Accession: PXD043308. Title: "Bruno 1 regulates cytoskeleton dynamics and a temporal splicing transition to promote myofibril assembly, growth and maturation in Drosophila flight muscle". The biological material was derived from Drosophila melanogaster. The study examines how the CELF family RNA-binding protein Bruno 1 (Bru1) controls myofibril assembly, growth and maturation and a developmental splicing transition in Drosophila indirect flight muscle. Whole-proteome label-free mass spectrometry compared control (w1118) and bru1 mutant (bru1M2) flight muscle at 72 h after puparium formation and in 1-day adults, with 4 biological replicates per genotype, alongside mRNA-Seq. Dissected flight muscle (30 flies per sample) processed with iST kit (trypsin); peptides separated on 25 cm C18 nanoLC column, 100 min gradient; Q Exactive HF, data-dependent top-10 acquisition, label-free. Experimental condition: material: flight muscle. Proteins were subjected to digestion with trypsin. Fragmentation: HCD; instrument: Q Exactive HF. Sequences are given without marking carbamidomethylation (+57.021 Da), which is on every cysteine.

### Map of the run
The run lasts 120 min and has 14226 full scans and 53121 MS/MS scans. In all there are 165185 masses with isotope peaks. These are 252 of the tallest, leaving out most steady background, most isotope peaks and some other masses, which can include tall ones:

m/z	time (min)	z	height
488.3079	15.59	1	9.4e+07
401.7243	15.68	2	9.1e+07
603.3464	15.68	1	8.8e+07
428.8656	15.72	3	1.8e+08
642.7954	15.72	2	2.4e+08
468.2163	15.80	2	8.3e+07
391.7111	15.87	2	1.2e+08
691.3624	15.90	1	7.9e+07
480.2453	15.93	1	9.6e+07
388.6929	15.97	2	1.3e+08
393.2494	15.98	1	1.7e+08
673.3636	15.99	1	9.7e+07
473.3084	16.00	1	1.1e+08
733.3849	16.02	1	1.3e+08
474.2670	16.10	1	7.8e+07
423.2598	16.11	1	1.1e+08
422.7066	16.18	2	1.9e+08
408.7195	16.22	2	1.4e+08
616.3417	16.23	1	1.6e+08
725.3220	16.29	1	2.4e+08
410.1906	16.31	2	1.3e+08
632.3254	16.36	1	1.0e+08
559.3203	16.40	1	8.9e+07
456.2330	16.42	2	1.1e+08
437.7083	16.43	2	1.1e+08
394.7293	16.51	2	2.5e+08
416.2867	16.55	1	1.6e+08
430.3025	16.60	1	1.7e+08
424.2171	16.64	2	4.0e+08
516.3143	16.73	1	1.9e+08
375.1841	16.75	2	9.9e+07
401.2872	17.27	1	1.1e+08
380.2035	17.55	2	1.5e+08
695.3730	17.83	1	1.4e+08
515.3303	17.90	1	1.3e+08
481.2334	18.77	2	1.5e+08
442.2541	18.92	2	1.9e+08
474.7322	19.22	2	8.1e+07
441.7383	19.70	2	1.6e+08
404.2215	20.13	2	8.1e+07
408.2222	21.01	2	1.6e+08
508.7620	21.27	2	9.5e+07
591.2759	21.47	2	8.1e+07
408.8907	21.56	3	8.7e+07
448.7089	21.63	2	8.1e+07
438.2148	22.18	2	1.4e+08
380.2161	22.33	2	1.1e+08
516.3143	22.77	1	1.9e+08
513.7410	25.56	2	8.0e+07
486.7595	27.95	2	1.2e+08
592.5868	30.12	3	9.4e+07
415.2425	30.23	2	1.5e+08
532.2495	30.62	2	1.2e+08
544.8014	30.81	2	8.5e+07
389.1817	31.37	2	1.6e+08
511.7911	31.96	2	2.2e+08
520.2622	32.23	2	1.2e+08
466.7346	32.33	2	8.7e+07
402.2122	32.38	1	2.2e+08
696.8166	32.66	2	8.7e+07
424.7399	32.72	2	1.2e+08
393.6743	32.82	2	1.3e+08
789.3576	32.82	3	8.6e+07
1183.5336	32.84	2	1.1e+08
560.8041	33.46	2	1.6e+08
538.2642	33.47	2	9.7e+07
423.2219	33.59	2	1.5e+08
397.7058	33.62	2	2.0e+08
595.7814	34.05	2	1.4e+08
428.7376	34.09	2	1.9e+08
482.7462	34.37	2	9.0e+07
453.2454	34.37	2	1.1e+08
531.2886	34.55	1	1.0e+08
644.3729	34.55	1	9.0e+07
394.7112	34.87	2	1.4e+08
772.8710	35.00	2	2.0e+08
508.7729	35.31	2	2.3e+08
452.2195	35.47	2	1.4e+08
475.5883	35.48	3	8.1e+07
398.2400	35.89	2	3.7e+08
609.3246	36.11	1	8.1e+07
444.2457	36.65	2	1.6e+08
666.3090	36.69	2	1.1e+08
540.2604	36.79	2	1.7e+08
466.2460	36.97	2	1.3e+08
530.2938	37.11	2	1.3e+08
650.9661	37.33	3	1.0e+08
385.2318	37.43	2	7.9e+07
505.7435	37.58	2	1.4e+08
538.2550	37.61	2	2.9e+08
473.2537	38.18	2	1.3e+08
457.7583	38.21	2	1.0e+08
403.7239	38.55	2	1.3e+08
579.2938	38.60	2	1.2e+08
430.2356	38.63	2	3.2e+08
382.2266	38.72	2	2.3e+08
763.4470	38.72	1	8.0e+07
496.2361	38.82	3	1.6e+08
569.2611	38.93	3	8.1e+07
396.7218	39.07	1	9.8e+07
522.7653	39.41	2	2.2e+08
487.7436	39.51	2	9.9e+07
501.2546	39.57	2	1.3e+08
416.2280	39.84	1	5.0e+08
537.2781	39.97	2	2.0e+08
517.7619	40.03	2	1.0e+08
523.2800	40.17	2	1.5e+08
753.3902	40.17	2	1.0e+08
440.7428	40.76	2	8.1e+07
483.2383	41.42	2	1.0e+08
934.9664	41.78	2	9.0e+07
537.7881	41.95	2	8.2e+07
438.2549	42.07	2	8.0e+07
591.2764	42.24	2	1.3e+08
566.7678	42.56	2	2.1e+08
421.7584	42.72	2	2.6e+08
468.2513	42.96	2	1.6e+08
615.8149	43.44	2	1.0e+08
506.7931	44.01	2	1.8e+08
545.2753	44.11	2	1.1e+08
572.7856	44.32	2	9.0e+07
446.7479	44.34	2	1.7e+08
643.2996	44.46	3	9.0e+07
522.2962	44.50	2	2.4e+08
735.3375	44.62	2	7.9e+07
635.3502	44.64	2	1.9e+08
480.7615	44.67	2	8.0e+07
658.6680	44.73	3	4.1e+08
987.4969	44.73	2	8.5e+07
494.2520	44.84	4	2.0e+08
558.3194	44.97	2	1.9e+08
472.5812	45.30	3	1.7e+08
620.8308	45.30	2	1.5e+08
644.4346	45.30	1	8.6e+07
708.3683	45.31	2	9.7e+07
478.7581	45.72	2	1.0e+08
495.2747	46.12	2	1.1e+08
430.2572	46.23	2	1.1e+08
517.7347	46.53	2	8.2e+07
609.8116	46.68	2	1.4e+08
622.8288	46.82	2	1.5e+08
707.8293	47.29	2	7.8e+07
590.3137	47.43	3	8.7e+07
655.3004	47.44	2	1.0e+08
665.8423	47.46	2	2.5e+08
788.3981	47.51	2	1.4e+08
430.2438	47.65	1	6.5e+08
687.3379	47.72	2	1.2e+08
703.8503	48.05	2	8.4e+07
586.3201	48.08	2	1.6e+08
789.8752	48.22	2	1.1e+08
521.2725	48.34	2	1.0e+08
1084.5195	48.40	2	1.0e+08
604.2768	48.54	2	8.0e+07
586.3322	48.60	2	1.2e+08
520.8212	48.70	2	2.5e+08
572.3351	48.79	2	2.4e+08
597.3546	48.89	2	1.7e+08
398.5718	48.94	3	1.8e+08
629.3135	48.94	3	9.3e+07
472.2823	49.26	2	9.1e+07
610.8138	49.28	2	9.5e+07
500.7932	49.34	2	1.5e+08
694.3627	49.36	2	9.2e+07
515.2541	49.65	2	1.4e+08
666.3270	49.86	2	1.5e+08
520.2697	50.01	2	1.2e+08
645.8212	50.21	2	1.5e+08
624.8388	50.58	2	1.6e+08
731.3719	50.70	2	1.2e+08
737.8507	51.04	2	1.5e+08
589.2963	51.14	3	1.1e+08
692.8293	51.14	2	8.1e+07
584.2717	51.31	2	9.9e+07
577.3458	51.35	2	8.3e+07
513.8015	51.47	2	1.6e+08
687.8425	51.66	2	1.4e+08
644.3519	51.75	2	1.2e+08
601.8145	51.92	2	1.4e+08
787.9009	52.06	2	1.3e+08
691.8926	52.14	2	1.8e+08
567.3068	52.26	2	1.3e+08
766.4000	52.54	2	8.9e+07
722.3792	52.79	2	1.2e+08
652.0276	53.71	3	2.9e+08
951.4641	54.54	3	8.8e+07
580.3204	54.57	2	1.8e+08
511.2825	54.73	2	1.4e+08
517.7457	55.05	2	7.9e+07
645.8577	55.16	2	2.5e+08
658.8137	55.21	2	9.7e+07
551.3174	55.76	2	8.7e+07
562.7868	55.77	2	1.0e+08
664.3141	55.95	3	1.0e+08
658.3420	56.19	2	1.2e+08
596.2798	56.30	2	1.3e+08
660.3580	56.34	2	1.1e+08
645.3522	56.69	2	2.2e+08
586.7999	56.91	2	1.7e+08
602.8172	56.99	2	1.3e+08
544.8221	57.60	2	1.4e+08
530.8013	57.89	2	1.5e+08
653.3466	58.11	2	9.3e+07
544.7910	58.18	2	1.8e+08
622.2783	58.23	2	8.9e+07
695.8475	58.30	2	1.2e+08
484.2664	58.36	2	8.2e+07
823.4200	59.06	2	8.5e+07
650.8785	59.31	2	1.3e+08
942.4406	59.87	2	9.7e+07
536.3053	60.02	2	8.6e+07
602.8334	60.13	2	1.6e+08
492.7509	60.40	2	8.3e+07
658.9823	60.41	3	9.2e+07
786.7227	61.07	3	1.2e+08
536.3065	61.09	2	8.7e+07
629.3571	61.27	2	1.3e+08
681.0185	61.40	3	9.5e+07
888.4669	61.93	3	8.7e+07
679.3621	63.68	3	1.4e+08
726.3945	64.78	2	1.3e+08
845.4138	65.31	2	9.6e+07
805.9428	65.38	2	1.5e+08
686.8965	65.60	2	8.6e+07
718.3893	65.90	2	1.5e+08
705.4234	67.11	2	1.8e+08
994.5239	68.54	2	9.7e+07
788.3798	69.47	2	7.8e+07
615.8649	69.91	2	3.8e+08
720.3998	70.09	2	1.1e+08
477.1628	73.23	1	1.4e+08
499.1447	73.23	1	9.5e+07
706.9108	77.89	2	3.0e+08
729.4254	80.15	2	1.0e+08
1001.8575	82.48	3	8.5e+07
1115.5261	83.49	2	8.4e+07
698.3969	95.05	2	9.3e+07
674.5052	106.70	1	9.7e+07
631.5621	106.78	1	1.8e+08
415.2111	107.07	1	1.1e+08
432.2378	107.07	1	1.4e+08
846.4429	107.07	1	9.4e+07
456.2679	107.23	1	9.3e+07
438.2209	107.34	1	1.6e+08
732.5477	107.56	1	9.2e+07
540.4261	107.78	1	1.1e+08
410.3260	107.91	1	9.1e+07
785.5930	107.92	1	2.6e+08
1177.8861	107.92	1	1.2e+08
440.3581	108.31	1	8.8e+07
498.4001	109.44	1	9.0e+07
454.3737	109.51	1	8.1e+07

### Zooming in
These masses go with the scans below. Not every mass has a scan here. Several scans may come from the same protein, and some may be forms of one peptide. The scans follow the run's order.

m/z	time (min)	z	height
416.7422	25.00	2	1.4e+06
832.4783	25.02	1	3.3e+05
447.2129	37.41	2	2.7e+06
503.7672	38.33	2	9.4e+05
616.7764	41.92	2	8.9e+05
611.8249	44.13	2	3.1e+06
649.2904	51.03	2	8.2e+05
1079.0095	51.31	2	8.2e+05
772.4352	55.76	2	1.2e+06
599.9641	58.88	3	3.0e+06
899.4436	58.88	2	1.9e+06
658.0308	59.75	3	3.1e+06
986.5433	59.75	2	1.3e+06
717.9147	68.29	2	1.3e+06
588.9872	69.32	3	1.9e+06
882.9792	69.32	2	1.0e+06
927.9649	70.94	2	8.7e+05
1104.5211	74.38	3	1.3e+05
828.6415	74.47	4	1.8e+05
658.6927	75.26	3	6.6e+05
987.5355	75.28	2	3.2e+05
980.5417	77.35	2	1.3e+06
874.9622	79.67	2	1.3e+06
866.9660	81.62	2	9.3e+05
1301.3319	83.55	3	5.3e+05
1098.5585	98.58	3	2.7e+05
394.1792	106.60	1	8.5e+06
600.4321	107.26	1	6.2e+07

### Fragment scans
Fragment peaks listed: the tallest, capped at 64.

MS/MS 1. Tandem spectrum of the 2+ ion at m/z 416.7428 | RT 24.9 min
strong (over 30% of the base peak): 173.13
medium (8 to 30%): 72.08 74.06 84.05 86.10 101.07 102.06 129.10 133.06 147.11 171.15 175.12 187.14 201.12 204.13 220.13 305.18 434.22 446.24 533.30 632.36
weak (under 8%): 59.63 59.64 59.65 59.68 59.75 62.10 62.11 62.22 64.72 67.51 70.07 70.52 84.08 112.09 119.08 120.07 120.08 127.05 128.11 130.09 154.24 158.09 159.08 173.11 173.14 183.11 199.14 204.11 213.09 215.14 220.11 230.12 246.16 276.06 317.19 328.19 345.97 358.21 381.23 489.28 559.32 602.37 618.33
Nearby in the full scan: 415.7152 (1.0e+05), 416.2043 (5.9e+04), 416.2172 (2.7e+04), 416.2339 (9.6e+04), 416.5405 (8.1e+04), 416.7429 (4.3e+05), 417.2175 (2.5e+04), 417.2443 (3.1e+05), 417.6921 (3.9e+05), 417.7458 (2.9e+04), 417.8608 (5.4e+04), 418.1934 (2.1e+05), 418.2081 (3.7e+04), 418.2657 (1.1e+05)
ID: TVVVETGK - 0.99
Source protein: Peroxisomal multifunctional enzyme type 2 (Mfe2, Q9VXJ0)
Identified fragments:
y1: 147.11
y2: 204.13
y3: 305.18
y4: 434.22
y5: 533.30
y6: 632.36
b2: 201.12
y1-18: 129.10
y1-17: 130.09
b2-18: 183.11
a1: 74.06
a2: 173.13
TG internal: 159.08
VV-28 internal: 171.15
VV internal: 199.14
VVE internal: 328.19
imm V: 72.08
imm E-18: 84.05
imm K-17: 84.08
imm E: 102.06

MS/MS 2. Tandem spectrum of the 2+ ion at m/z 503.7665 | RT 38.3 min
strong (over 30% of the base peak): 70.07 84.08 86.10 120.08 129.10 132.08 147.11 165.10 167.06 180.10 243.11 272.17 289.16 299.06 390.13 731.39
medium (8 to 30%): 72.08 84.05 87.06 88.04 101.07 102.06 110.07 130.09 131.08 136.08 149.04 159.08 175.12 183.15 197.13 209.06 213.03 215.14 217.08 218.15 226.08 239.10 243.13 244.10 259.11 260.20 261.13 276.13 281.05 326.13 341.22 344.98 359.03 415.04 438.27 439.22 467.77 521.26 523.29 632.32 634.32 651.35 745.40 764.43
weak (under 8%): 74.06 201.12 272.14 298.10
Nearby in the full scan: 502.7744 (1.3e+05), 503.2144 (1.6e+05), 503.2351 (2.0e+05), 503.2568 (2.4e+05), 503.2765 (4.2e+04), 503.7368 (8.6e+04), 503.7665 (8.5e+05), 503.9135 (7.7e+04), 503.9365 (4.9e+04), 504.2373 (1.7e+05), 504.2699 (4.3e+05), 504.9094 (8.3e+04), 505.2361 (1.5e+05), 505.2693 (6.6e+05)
ID: NQIQSFAAK - 0.90
Source protein: LD36024p (Dmel\CG6398, Q9VX17)
Identified fragments:
y1: 147.11
y2: 218.15
y5: 523.29
y6: 651.35
y7: 764.43
b2: 243.11
y1-18: 129.10
y1-17: 130.09
y2-17: 201.12
y6-17: 634.32
b2-17: 226.08
a1: 87.06
imm Q-17: 84.05
imm K-17: 84.08
imm L/I: 86.10
imm Q: 101.07
imm F: 120.08

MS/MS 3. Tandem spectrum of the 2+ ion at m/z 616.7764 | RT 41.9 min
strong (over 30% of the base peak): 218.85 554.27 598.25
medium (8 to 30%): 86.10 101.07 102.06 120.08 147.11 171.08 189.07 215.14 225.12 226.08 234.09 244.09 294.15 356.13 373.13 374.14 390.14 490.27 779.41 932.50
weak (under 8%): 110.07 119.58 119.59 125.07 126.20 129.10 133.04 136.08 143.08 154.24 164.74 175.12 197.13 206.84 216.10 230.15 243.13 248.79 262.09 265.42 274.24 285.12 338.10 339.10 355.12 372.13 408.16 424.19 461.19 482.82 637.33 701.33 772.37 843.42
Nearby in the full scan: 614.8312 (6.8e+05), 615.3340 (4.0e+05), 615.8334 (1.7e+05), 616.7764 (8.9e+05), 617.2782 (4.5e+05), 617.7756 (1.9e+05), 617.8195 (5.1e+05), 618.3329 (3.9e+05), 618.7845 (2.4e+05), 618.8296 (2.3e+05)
ID: CTQAAFPYM[Oxidation]K - 0.99
Source protein: Peroxisomal multifunctional enzyme type 2 (Mfe2, Q9VXJ0)
Identified fragments:
y1: 147.11
y2: 294.15
y4: 554.27
y5: 701.33
y6: 772.37
y7: 843.42
b2: 262.09
b3: 390.14
b4: 461.19
y1-18: 129.10
y2-64: 230.15
y4-64: 490.27
y5-64: 637.33
y7-64: 779.41
b3-18: 372.13
a1: 133.04
a2: 234.09
PYM[Oxidation] internal: 408.16
imm Q: 101.07
imm F: 120.08
imm Y: 136.08

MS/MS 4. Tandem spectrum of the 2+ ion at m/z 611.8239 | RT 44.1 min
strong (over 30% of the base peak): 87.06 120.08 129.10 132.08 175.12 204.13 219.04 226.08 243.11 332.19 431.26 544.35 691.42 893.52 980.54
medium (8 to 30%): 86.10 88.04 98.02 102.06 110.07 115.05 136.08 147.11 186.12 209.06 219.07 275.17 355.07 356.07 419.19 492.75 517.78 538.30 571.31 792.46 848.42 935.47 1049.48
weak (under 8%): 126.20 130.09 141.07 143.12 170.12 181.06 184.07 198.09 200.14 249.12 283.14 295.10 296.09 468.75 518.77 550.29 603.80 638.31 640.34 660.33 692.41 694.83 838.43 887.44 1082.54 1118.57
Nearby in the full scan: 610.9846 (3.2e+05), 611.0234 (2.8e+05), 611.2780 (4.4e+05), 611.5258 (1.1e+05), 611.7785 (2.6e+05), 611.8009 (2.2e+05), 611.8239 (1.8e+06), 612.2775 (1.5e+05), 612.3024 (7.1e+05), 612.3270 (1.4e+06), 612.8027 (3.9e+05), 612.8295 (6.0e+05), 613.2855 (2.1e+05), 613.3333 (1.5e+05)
ID: NQSTTFIVGAGK - 0.99
Source protein: Peroxisomal multifunctional enzyme type 2 (Mfe2, Q9VXJ0)
Identified fragments:
y1: 147.11
y2: 204.13
y3: 275.17
y4: 332.19
y5: 431.26
y6: 544.35
y7: 691.42
y8: 792.46
y9: 893.52
y10: 980.54
b2: 243.11
y1-18: 129.10
y1-17: 130.09
y2-18: 186.12
b2-17: 226.08
a1: 87.06
TF internal: 249.12
imm L/I: 86.10
imm F: 120.08

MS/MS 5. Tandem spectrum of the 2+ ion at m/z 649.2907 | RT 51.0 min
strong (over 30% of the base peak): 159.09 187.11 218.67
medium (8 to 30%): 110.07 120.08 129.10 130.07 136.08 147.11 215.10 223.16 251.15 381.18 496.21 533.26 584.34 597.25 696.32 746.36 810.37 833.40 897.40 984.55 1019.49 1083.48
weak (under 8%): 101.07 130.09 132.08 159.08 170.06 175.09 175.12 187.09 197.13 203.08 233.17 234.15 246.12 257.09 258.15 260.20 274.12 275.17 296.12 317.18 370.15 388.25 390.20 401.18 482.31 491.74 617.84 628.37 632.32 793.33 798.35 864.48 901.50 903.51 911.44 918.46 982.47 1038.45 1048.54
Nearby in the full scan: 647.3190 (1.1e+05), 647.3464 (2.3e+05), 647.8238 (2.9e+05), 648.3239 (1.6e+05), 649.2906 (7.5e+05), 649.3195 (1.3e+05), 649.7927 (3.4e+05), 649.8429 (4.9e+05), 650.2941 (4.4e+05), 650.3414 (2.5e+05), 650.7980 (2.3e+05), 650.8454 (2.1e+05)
ID: DVWSNVTDM[Oxidation]SK - 0.99
Source protein: Peroxisomal multifunctional enzyme type 2 (Mfe2, Q9VXJ0)
Identified fragments:
y1: 147.11
y2: 234.15
y3: 381.18
y4: 496.21
y5: 597.25
y6: 696.32
y7: 810.37
y8: 897.40
y9: 1083.48
b2: 215.10
b3: 401.18
y1-18: 129.10
y1-17: 130.09
y3-64: 317.18
y5-64: 533.26
y6-64: 632.32
y7-64: 746.36
y7-17: 793.33
y8-64: 833.40
y9-64: 1019.49
a2: 187.11
WS-28 internal: 246.12
WS internal: 274.12
imm W: 159.09
Likely co-fragmented peptide: HLM[Oxidation]GVEDLLQK (2+), giving b2 251.15, y2 275.17, y3 388.25, b7 798.35, y8 901.50, y9 1048.54

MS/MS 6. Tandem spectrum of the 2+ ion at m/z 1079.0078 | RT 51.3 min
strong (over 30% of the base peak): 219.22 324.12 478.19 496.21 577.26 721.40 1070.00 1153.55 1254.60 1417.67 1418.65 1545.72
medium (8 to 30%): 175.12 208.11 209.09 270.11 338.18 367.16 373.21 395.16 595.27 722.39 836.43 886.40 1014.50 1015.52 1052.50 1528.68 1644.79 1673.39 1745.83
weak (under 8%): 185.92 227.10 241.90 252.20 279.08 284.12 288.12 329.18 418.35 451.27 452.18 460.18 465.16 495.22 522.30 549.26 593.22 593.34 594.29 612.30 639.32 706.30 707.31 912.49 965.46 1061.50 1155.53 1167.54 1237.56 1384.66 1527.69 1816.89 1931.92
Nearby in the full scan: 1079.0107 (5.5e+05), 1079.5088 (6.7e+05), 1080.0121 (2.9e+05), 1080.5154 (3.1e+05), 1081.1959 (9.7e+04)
ID: QPDATVQYTTSEDQAALYR - 0.99
Source protein: Peroxisomal multifunctional enzyme type 2 (Mfe2, Q9VXJ0)
Identified fragments:
y1: 175.12
y2: 338.18
y3: 451.27
y4: 522.30
y5: 593.34
y6: 721.40
y7: 836.43
y8: 965.46
y9: 1052.50
y10: 1153.55
y11: 1254.60
y12: 1417.67
y13: 1545.72
y14: 1644.79
y15: 1745.83
y16: 1816.89
y17: 1931.92
b6: 612.30
y11-17: 1237.56
y13-18: 1527.69
y13-17: 1528.68
b2-18: 208.11
b2-17: 209.09
b3-17: 324.12
b4-17: 395.16
b5-18: 495.22
b5-17: 496.21
b6-18: 594.29
b6-17: 595.27
b8-17: 886.40
precursor-18^2: 1070.00
DAT-18 internal: 270.11
PDA internal: 284.12
DAT internal: 288.12
TVQ internal: 329.18

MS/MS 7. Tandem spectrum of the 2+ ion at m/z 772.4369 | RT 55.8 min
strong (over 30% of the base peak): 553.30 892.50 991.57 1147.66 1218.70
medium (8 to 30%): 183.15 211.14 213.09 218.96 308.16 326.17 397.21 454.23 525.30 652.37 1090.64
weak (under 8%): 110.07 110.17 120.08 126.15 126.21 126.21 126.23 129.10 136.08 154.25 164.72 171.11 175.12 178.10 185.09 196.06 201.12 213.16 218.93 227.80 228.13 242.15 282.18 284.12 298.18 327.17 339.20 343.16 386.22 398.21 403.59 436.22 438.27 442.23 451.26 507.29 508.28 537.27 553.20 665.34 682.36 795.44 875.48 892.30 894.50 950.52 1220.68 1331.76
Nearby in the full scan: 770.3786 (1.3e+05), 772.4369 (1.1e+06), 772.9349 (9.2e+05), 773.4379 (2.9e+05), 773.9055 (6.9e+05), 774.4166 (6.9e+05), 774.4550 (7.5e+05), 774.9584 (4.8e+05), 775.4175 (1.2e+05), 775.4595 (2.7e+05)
ID: DPIAGVVPLQPAPNR - 0.99
Source protein: Peroxisomal multifunctional enzyme type 2 (Mfe2, Q9VXJ0)
Identified fragments:
y1: 175.12
y3: 386.22
y6: 682.36
y7: 795.44
y8: 892.50
y9: 991.57
y10: 1090.64
y11: 1147.66
y12: 1218.70
b2: 213.09
b3: 326.17
b4: 397.21
b5: 454.23
b6: 553.30
y5-17: 537.27
y6-17: 665.34
y8-17: 875.48
b3-18: 308.16
b5-18: 436.22
a2: 185.09
a3: 298.18
a6: 525.30
PI-28 internal: 183.15
PI internal: 211.14
AGV internal: 228.13
LQ internal: 242.15
PIA internal: 282.18
PLQ internal: 339.20
VPLQ internal: 438.27

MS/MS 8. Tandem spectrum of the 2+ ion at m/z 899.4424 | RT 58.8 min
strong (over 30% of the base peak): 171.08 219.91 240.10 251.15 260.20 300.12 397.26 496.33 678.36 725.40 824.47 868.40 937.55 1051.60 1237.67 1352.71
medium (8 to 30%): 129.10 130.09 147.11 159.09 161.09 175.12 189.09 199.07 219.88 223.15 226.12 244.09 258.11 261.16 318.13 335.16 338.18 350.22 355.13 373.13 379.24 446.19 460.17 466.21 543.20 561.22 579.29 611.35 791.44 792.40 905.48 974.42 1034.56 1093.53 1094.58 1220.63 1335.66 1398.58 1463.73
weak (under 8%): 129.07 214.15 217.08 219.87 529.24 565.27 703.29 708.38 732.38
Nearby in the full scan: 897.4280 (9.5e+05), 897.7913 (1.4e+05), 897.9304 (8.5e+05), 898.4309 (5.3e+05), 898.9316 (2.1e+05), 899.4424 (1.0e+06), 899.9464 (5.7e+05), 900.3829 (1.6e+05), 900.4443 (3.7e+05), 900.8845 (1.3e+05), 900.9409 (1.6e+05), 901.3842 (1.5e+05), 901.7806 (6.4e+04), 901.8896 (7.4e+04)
ID: TSEQDWNLVNDVHLK - 0.99
Source protein: Peroxisomal multifunctional enzyme type 2 (Mfe2, Q9VXJ0)
Identified fragments:
y1: 147.11
y2: 260.20
y3: 397.26
y4: 496.33
y5: 611.35
y6: 725.40
y7: 824.47
y8: 937.55
y9: 1051.60
y10: 1237.67
y11: 1352.71
b2: 189.09
b3: 318.13
b4: 446.19
b5: 561.22
b8: 974.42
y1-18: 129.10
y1-17: 130.09
y3-18: 379.24
y6-17: 708.38
y9-17: 1034.56
y11-17: 1335.66
y12-17: 1463.73
y12-17^2: 732.38
b2-18: 171.08
b3-18: 300.12
b5-18: 543.20
a2: 161.09
SE-18 internal: 199.07
SE internal: 217.08
HL-28 internal: 223.15
EQ-18 internal: 240.10
QD internal: 244.09
HL internal: 251.15
EQ internal: 258.11
VHL internal: 350.22
EQD-18 internal: 355.13
EQD internal: 373.13
SEQD internal: 460.17
NDVH internal: 466.21
DWNL internal: 529.24
imm W: 159.09

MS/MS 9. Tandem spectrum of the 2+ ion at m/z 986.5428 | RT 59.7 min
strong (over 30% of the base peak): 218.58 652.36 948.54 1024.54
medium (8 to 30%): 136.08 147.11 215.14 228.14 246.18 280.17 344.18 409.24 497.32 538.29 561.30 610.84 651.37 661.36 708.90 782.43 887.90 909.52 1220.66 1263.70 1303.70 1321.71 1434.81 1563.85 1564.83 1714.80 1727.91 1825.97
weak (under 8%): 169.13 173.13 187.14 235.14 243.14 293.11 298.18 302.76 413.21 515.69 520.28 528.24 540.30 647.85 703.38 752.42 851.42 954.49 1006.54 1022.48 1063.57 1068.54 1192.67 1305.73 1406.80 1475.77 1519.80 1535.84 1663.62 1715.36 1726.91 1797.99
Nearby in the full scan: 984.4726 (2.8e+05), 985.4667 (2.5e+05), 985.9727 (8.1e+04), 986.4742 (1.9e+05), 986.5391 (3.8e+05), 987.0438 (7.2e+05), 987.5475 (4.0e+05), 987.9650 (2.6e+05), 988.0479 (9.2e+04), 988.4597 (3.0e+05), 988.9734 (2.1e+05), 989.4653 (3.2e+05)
ID: GAVLRPSLDDPVTIEYVK - 0.99
Source protein: Peroxisomal multifunctional enzyme type 2 (Mfe2, Q9VXJ0)
Identified fragments:
y1: 147.11
y2: 246.18
y3: 409.24
y4: 538.29
y5: 651.37
y6: 752.42
y8: 948.54
y9: 1063.57
y13: 1475.77
b3: 228.14
b5: 497.32
b9: 909.52
b10: 1024.54
b11^2: 561.30
b12: 1220.66
b12^2: 610.84
b13: 1321.71
b13^2: 661.36
b14: 1434.81
b15: 1563.85
b15^2: 782.43
b16: 1726.91
b17: 1825.97
y4-18: 520.28
y15-17: 1727.91
b10-18: 1006.54
b13-18: 1303.70
b13-18^2: 652.36
b14-18^2: 708.90
a12: 1192.67
a14: 1406.80
a15: 1535.84
TI-28 internal: 187.14
TI internal: 215.14
IE internal: 243.14
PSL-18 internal: 280.17
EY internal: 293.11
PSL internal: 298.18
TIE internal: 344.18
PSLD internal: 413.21
PVTIE internal: 540.30
imm Y: 136.08

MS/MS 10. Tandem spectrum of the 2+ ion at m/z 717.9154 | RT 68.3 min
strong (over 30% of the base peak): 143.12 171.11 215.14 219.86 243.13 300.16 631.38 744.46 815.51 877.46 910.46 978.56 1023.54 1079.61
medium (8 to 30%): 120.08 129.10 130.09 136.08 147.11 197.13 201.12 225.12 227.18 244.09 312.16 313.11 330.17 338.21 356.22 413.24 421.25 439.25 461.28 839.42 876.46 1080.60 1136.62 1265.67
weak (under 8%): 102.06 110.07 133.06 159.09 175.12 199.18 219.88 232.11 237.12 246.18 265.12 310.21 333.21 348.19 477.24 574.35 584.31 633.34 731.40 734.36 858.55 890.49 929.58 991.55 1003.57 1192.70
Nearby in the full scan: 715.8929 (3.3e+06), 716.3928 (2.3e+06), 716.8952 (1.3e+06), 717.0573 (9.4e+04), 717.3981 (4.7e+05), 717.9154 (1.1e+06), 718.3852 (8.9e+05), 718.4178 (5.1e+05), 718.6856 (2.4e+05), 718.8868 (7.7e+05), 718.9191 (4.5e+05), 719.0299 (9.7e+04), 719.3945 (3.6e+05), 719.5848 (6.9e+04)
ID: ELITYALGIGASVK - 0.99
Source protein: Peroxisomal multifunctional enzyme type 2 (Mfe2, Q9VXJ0)
Identified fragments:
y1: 147.11
y2: 246.18
y3: 333.21
y6: 574.35
y7: 631.38
y8: 744.46
y9: 815.51
y10: 978.56
y11: 1079.61
y12: 1192.70
b2: 243.13
b3: 356.22
y1-18: 129.10
y1-17: 130.09
b2-18: 225.12
b3-18: 338.21
b4-18: 439.25
a1: 102.06
a2: 215.14
LG-28 internal: 143.12
LG internal: 171.11
LI-28 internal: 199.18
LI internal: 227.18
TY-28 internal: 237.12
TY internal: 265.12
YAL internal: 348.19
imm Y: 136.08

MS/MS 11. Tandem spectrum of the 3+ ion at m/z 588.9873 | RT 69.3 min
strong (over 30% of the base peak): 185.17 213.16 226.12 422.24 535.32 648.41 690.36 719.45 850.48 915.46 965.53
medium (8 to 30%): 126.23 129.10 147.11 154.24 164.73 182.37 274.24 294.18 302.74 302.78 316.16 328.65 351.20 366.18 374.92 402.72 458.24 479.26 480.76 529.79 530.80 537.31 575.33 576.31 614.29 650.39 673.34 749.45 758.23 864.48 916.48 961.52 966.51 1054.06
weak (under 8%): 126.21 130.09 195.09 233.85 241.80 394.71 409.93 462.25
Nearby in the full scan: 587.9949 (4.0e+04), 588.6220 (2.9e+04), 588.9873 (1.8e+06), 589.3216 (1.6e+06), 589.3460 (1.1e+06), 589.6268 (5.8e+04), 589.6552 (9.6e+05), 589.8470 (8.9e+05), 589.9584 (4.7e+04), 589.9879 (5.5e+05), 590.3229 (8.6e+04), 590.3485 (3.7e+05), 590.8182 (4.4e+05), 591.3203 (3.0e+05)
ID: NPLHIDPQMALLAGFK - 0.99
Source protein: Peroxisomal multifunctional enzyme type 2 (Mfe2, Q9VXJ0)
Identified fragments:
y1: 147.11
y2: 294.18
y3: 351.20
y4: 422.24
y5: 535.32
y6: 648.41
y7: 719.45
y8: 850.48
b4: 462.25
b5: 575.33
b6: 690.36
b8: 915.46
b8^2: 458.24
y1-18: 129.10
y1-17: 130.09
y9-17: 961.52
y10-17^2: 529.79
b6-17: 673.34
PQ internal: 226.12
HID internal: 366.18
PLHID internal: 576.31
Likely co-fragmented peptide: VLTDVLNYLK (2+), giving b2 213.16, y4 537.31, y6 749.45, y7 864.48, y8 965.53

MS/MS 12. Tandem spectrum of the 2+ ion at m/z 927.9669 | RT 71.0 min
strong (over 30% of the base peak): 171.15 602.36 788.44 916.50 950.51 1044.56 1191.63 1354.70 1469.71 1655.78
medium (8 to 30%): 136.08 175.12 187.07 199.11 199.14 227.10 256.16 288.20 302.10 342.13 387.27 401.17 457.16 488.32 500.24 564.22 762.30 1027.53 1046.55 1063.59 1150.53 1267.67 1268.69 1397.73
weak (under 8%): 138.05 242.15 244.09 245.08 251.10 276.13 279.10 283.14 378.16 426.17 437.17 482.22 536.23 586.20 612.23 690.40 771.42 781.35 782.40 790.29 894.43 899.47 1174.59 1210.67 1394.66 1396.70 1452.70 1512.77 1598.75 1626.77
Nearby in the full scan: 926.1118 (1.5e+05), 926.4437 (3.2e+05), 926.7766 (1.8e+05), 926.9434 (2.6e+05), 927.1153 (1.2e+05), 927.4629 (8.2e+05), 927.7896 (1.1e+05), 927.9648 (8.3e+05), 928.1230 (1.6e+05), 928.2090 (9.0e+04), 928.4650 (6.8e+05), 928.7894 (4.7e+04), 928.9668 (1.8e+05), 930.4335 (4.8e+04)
ID: VVGEDYFQQWNTVLR isolated at M+1 - 0.99
Source protein: LD36024p (Dmel\CG6398, Q9VX17)
Identified fragments:
y1: 175.12
y2: 288.20
y3: 387.27
y4: 488.32
y5: 602.36
y6: 788.44
y7: 916.50
y8: 1044.56
y9: 1191.63
y10: 1354.70
y11: 1469.71
y12: 1598.75
y13: 1655.78
b2: 199.14
b3: 256.16
b5: 500.24
y6-17: 771.42
y7-17: 899.47
y8-17: 1027.53
y9-17: 1174.59
b5-18: 482.22
a2: 171.15
GE internal: 187.07
ED internal: 245.08
DY-28 internal: 251.10
FQ internal: 276.13
DY internal: 279.10
GED internal: 302.10
VGED internal: 401.17
imm Y: 136.08

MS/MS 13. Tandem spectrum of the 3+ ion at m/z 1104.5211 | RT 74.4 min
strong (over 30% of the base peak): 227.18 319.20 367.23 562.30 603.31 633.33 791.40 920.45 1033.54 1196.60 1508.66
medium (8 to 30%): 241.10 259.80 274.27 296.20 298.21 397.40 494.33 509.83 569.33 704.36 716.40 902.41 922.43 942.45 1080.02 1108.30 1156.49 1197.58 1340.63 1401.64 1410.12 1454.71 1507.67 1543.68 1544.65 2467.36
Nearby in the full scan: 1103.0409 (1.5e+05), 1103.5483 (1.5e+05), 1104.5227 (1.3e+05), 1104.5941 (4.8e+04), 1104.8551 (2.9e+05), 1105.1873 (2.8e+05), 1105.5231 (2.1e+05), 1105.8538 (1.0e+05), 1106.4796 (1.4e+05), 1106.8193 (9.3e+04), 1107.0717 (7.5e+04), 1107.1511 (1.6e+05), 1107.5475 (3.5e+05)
ID: LIAPVVAYLCHESCEDNGSYIESAAGWATK - 0.90
Source protein: Peroxisomal multifunctional enzyme type 2 (Mfe2, Q9VXJ0)
Identified fragments:
y3: 319.20
y5: 562.30
y6: 633.33
y7: 704.36
y8: 791.40
y9: 920.45
y10: 1033.54
y11: 1196.60
y13: 1340.63
y14: 1454.71
y27^2: 1507.67
b2: 227.18
b3: 298.21
b5: 494.33
PVV internal: 296.20
APVV internal: 367.23

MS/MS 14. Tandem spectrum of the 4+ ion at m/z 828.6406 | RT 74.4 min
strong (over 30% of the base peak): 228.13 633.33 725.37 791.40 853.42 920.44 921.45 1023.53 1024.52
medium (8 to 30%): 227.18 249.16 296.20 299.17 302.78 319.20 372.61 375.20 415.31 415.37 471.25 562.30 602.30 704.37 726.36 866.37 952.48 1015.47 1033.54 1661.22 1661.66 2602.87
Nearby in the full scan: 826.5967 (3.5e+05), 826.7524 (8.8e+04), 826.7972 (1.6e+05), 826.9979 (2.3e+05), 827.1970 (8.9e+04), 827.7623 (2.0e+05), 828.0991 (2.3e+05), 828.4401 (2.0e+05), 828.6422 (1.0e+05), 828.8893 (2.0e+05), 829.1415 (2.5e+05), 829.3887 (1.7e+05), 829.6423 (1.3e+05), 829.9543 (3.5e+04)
Same neutral mass as scan 13, in a different charge state and at about the same time. Recurring here: that scan's b2, y3, y5, y6, y7, y8, y9 and y10.
ID: LIAPVVAYLCHESCEDNGSYIESAAGWATK - 0.90
Source protein: Peroxisomal multifunctional enzyme type 2 (Mfe2, Q9VXJ0)
Identified fragments:
y3: 319.20
y5: 562.30
y6: 633.33
y7: 704.37
y8: 791.40
y9: 920.44
y10: 1033.54
b2: 227.18
PVV internal: 296.20

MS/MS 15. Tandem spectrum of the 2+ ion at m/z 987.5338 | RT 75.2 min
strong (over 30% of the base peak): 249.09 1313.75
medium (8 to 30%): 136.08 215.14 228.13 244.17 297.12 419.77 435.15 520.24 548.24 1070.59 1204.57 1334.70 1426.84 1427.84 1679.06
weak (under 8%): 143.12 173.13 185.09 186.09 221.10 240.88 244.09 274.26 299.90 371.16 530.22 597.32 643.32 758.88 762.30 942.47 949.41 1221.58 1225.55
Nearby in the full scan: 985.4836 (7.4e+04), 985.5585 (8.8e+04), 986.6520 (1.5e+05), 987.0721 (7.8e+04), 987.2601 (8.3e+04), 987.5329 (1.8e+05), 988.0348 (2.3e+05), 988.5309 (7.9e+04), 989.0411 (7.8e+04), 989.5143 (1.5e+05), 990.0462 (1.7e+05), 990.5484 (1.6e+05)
ID: M[Oxidation]TEGILPDILFNELKPK - 0.90
Source protein: Peroxisomal multifunctional enzyme type 2 (Mfe2, Q9VXJ0)
Identified fragments:
y2: 244.17
y11: 1313.75
y12: 1426.84
b2: 249.09
b4: 435.15
b5: 548.24
b2-64: 185.09
b4-64: 371.16
b5-18: 530.22
b6-18: 643.32
a2: 221.10
a5: 520.24
y12 13C: 1427.84

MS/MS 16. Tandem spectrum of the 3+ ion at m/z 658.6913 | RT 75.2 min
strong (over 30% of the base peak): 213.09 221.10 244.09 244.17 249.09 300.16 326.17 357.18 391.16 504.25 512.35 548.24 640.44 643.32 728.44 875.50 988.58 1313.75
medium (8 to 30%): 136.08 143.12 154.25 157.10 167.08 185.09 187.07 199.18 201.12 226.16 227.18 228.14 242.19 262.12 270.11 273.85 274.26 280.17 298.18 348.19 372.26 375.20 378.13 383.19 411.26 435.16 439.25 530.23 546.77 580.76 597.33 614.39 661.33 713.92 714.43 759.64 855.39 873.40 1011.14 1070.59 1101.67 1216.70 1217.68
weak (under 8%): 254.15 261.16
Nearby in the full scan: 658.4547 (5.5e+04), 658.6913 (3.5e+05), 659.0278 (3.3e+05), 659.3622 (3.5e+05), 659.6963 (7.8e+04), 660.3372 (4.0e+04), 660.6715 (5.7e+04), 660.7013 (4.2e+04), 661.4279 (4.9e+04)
Same neutral mass as scan 15, in a different charge state and at about the same time. Recurring here: scan 15's b2, b4, b5, y2 and y11.
ID: M[Oxidation]TEGILPDILFNELKPK - 0.99
Source protein: Peroxisomal multifunctional enzyme type 2 (Mfe2, Q9VXJ0)
Identified fragments:
y2: 244.17
y3: 372.26
y5: 614.39
y6: 728.44
y7: 875.50
y8: 988.58
y9: 1101.67
y10: 1216.70
y11: 1313.75
y12^2: 713.92
b2: 249.09
b3: 378.13
b4: 435.16
b5: 548.24
b6: 661.33
b8: 873.40
y2-18: 226.16
b2-64: 185.09
b5-18: 530.23
b6-64: 597.33
b6-18: 643.32
b8-18: 855.39
a2: 221.10
EG internal: 187.07
IL-28 internal: 199.18
PD internal: 213.09
IL internal: 227.18
LK internal: 242.19
NE internal: 244.09
LF internal: 261.16
FN internal: 262.12
EGI internal: 300.16
LPD internal: 326.17
NEL internal: 357.18
LFN internal: 375.20
FNE internal: 391.16
ILPD internal: 439.25
LFNE internal: 504.25

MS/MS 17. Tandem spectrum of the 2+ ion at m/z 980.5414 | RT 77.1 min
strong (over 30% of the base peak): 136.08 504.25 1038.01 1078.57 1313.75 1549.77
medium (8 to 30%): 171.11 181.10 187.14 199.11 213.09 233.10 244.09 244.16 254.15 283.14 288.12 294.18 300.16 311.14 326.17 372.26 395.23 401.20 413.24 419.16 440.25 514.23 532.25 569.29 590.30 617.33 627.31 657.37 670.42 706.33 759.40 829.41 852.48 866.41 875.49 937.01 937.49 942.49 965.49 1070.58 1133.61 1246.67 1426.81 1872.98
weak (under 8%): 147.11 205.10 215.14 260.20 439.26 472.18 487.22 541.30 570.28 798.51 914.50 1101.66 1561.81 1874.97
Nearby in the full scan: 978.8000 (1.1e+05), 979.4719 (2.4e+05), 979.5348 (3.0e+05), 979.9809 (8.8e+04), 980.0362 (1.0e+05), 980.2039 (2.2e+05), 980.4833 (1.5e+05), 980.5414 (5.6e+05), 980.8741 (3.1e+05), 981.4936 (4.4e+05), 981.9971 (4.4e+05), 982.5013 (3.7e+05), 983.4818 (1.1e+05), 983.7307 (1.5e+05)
ID: MTEGILPDILFNELKPK isolated at M+2 - 0.99
Source protein: Peroxisomal multifunctional enzyme type 2 (Mfe2, Q9VXJ0)
Identified fragments:
y1: 147.11
y2: 244.16
y3: 372.26
y7: 875.49
y9: 1101.66
y11: 1313.75
y11^2: 657.37
y12: 1426.81
b2: 233.10
b4: 419.16
b5: 532.25
b5-18: 514.23
b6-18: 627.31
a2: 205.10
a5: 504.25
TEG internal: 288.12
EGI internal: 300.16
LPD internal: 326.17
TEGI internal: 401.20
EGIL internal: 413.24

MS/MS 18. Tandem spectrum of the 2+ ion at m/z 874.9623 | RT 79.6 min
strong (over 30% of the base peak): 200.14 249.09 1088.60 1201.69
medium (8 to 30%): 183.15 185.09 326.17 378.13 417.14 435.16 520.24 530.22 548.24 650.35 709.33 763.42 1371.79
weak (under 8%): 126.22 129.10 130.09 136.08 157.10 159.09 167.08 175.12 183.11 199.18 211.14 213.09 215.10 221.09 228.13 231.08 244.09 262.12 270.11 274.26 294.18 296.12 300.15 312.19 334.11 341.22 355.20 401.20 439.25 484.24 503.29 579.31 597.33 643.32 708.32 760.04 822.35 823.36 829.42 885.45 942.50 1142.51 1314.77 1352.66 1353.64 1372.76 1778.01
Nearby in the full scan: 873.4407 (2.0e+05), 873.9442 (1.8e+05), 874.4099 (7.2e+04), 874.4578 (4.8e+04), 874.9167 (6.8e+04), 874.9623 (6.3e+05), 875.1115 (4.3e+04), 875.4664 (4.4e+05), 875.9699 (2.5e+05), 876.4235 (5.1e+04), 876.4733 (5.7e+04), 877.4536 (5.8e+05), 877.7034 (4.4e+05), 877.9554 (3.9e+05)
Compared with scan 16, the neutral mass is about 225.14 Da lighter. Recurring here: scan 16's b2, b3, b4 and b5. Moved by the same mass: that scan's y6 to 503.29 (y4 here), y7 to 650.35 (y5 here), y11 to 1088.60 (y9 here).
ID: M[Oxidation]TEGILPDILFNELK - 0.99
Source protein: Peroxisomal multifunctional enzyme type 2 (Mfe2, Q9VXJ0)
Identified fragments:
y4: 503.29
y5: 650.35
y9: 1088.60
y10: 1201.69
y11: 1314.77
y12: 1371.79
b2: 249.09
b3: 378.13
b4: 435.16
b5: 548.24
y1-18: 129.10
y1-17: 130.09
b2-64: 185.09
b2-18: 231.08
b4-18: 417.14
b5-64: 484.24
b5-18: 530.22
b6-64: 597.33
b6-18: 643.32
a2: 221.09
a5: 520.24
LP-28 internal: 183.15
LP internal: 211.14
PD internal: 213.09
NE internal: 244.09
LPD internal: 326.17
TEGI internal: 401.20
ILPD internal: 439.25

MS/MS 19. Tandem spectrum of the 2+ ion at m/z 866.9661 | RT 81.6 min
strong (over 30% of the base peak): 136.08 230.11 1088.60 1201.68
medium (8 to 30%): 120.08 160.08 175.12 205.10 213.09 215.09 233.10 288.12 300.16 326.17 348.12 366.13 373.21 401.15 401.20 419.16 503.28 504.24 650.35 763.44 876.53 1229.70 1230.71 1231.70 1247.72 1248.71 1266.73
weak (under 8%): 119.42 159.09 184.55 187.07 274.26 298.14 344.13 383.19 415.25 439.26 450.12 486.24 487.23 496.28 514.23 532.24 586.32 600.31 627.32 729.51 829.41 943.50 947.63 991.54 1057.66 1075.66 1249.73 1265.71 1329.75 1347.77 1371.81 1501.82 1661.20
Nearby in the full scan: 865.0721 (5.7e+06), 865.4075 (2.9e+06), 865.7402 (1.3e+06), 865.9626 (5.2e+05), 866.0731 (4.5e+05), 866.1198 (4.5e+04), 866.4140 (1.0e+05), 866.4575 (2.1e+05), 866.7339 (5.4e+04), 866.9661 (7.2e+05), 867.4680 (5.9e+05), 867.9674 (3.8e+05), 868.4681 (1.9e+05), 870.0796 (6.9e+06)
Against scan 18, the neutral mass is about 15.99 Da lighter. Recurring here: that scan's y4, y5, y9, y10 and y12. Shifted by that mass: scan 18's b2 to 233.10, b4 to 419.16, b5 to 532.24.
ID: MTEGILPDILFNELK - 0.99
Source protein: Peroxisomal multifunctional enzyme type 2 (Mfe2, Q9VXJ0)
Identified fragments:
y4: 503.28
y5: 650.35
y6: 763.44
y7: 876.53
y8: 991.54
y8^2: 496.28
y9: 1088.60
y10: 1201.68
y12: 1371.81
b2: 233.10
b4: 419.16
b5: 532.24
b2-18: 215.09
b3-18: 344.13
b4-18: 401.15
b5-18: 514.23
b6-18: 627.32
a2: 205.10
TEG internal: 288.12
EGI internal: 300.16
LPD internal: 326.17
TEGI internal: 401.20
PDILF internal: 586.32
imm F: 120.08

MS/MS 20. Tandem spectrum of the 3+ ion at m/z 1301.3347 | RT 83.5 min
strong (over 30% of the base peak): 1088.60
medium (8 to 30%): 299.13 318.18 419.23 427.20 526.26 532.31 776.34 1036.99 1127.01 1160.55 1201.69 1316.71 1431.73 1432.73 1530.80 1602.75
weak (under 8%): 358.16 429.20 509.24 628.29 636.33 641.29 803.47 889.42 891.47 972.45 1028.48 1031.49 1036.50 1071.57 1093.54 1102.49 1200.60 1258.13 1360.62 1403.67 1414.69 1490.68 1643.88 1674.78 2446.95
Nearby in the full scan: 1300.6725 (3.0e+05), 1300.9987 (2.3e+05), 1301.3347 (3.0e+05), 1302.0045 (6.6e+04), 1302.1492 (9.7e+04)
ID: ALPNSQVDFSNILHGEQYLEIVDDLPTSGTLLTNGK isolated at M+3 - 0.85
Source protein: Peroxisomal multifunctional enzyme type 2 (Mfe2, Q9VXJ0)
Identified fragments:
y3: 318.18
y4: 419.23
y5: 532.31
y8: 803.47
y11: 1088.60
y12: 1201.69
y13: 1316.71
y14: 1431.73
y15: 1530.80
y16: 1643.88
y11-17: 1071.57
y14-17: 1414.69
PNS internal: 299.13
PNSQ internal: 427.20
PNSQV internal: 526.26
PNSQVD internal: 641.29
y14 13C: 1432.73

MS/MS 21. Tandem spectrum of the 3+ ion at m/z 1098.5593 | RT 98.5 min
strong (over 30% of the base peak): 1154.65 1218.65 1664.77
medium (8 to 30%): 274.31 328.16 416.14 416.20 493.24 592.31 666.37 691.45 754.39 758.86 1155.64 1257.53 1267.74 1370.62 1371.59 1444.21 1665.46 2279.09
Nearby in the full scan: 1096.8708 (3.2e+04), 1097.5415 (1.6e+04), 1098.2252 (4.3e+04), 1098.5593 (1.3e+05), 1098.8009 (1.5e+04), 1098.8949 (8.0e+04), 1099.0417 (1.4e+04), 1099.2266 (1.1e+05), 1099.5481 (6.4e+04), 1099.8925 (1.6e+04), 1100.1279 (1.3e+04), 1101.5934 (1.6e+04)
ID: FLYENDADFAAIPTFFVLPGLLLQM[Oxidation]STDK isolated at M+1 - 0.55
Source protein: Peroxisomal multifunctional enzyme type 2 (Mfe2, Q9VXJ0), if the peptide is right
Identified fragments:
y11: 1218.65
y12^2: 666.37
b11: 1257.53
b12: 1370.62
y11-64: 1154.65
NDAD internal: 416.14
PTFF internal: 493.24
PTFFV internal: 592.31

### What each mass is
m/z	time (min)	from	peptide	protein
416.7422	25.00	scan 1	TVVVETGK	Mfe2
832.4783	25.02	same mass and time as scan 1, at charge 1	TVVVETGK	Mfe2
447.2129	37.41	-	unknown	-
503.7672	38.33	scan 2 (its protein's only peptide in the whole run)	NQIQSFAAK	LD36024p (Q9VX17) (rests on one peptide)
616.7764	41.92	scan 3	CTQAAFPYM[Oxidation]K	Mfe2
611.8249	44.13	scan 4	NQSTTFIVGAGK	Mfe2
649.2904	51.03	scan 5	DVWSNVTDM[Oxidation]SK	Mfe2
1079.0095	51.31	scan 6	QPDATVQYTTSEDQAALYR	Mfe2
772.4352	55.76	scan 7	DPIAGVVPLQPAPNR	Mfe2
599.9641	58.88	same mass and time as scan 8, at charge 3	TSEQDWNLVNDVHLK	Mfe2
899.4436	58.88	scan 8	TSEQDWNLVNDVHLK	Mfe2
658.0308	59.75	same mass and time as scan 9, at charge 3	GAVLRPSLDDPVTIEYVK	Mfe2
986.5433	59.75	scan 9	GAVLRPSLDDPVTIEYVK	Mfe2
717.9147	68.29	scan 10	ELITYALGIGASVK	Mfe2
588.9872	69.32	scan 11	NPLHIDPQMALLAGFK	Mfe2
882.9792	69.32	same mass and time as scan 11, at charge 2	NPLHIDPQMALLAGFK	Mfe2
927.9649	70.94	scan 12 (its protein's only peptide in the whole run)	VVGEDYFQQWNTVLR isolated at M+1	LD36024p (Q9VX17) (rests on one peptide)
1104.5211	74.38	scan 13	LIAPVVAYLCHESCEDNGSYIESAAGWATK	Mfe2
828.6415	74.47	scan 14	LIAPVVAYLCHESCEDNGSYIESAAGWATK	Mfe2
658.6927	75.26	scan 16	M[Oxidation]TEGILPDILFNELKPK	Mfe2
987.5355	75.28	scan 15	M[Oxidation]TEGILPDILFNELKPK	Mfe2
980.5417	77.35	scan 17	MTEGILPDILFNELKPK isolated at M+2	Mfe2
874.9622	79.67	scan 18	M[Oxidation]TEGILPDILFNELK	Mfe2
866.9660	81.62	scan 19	MTEGILPDILFNELK	Mfe2
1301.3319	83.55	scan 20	ALPNSQVDFSNILHGEQYLEIVDDLPTSGTLLTNGK isolated at M+3	Mfe2
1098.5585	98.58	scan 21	FLYENDADFAAIPTFFVLPGLLLQM[Oxidation]STDK isolated at M+1 (uncertain)	Mfe2, if the peptide is right
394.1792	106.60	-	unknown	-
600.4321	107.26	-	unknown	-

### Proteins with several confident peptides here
- Scans 1, 3, 4, 5, 6, 7, 8, 9, 10, 11, 13, 14, 15, 16, 17, 18, 19 and 20: 14 peptides of Peroxisomal multifunctional enzyme type 2 (Mfe2, Q9VXJ0). These scans cover residues 114-128, 133-142, 203-249, 257-285, 324-337, 377-412, 442-453, 459-492, 498-513 and 574-581 of its 598 residues. Scan 21 may belong here too.
- Scans 2 and 12: 2 peptides of LD36024p (Dmel\CG6398, Q9VX17). These scans cover residues 39-47 and 188-202 of its 290 residues.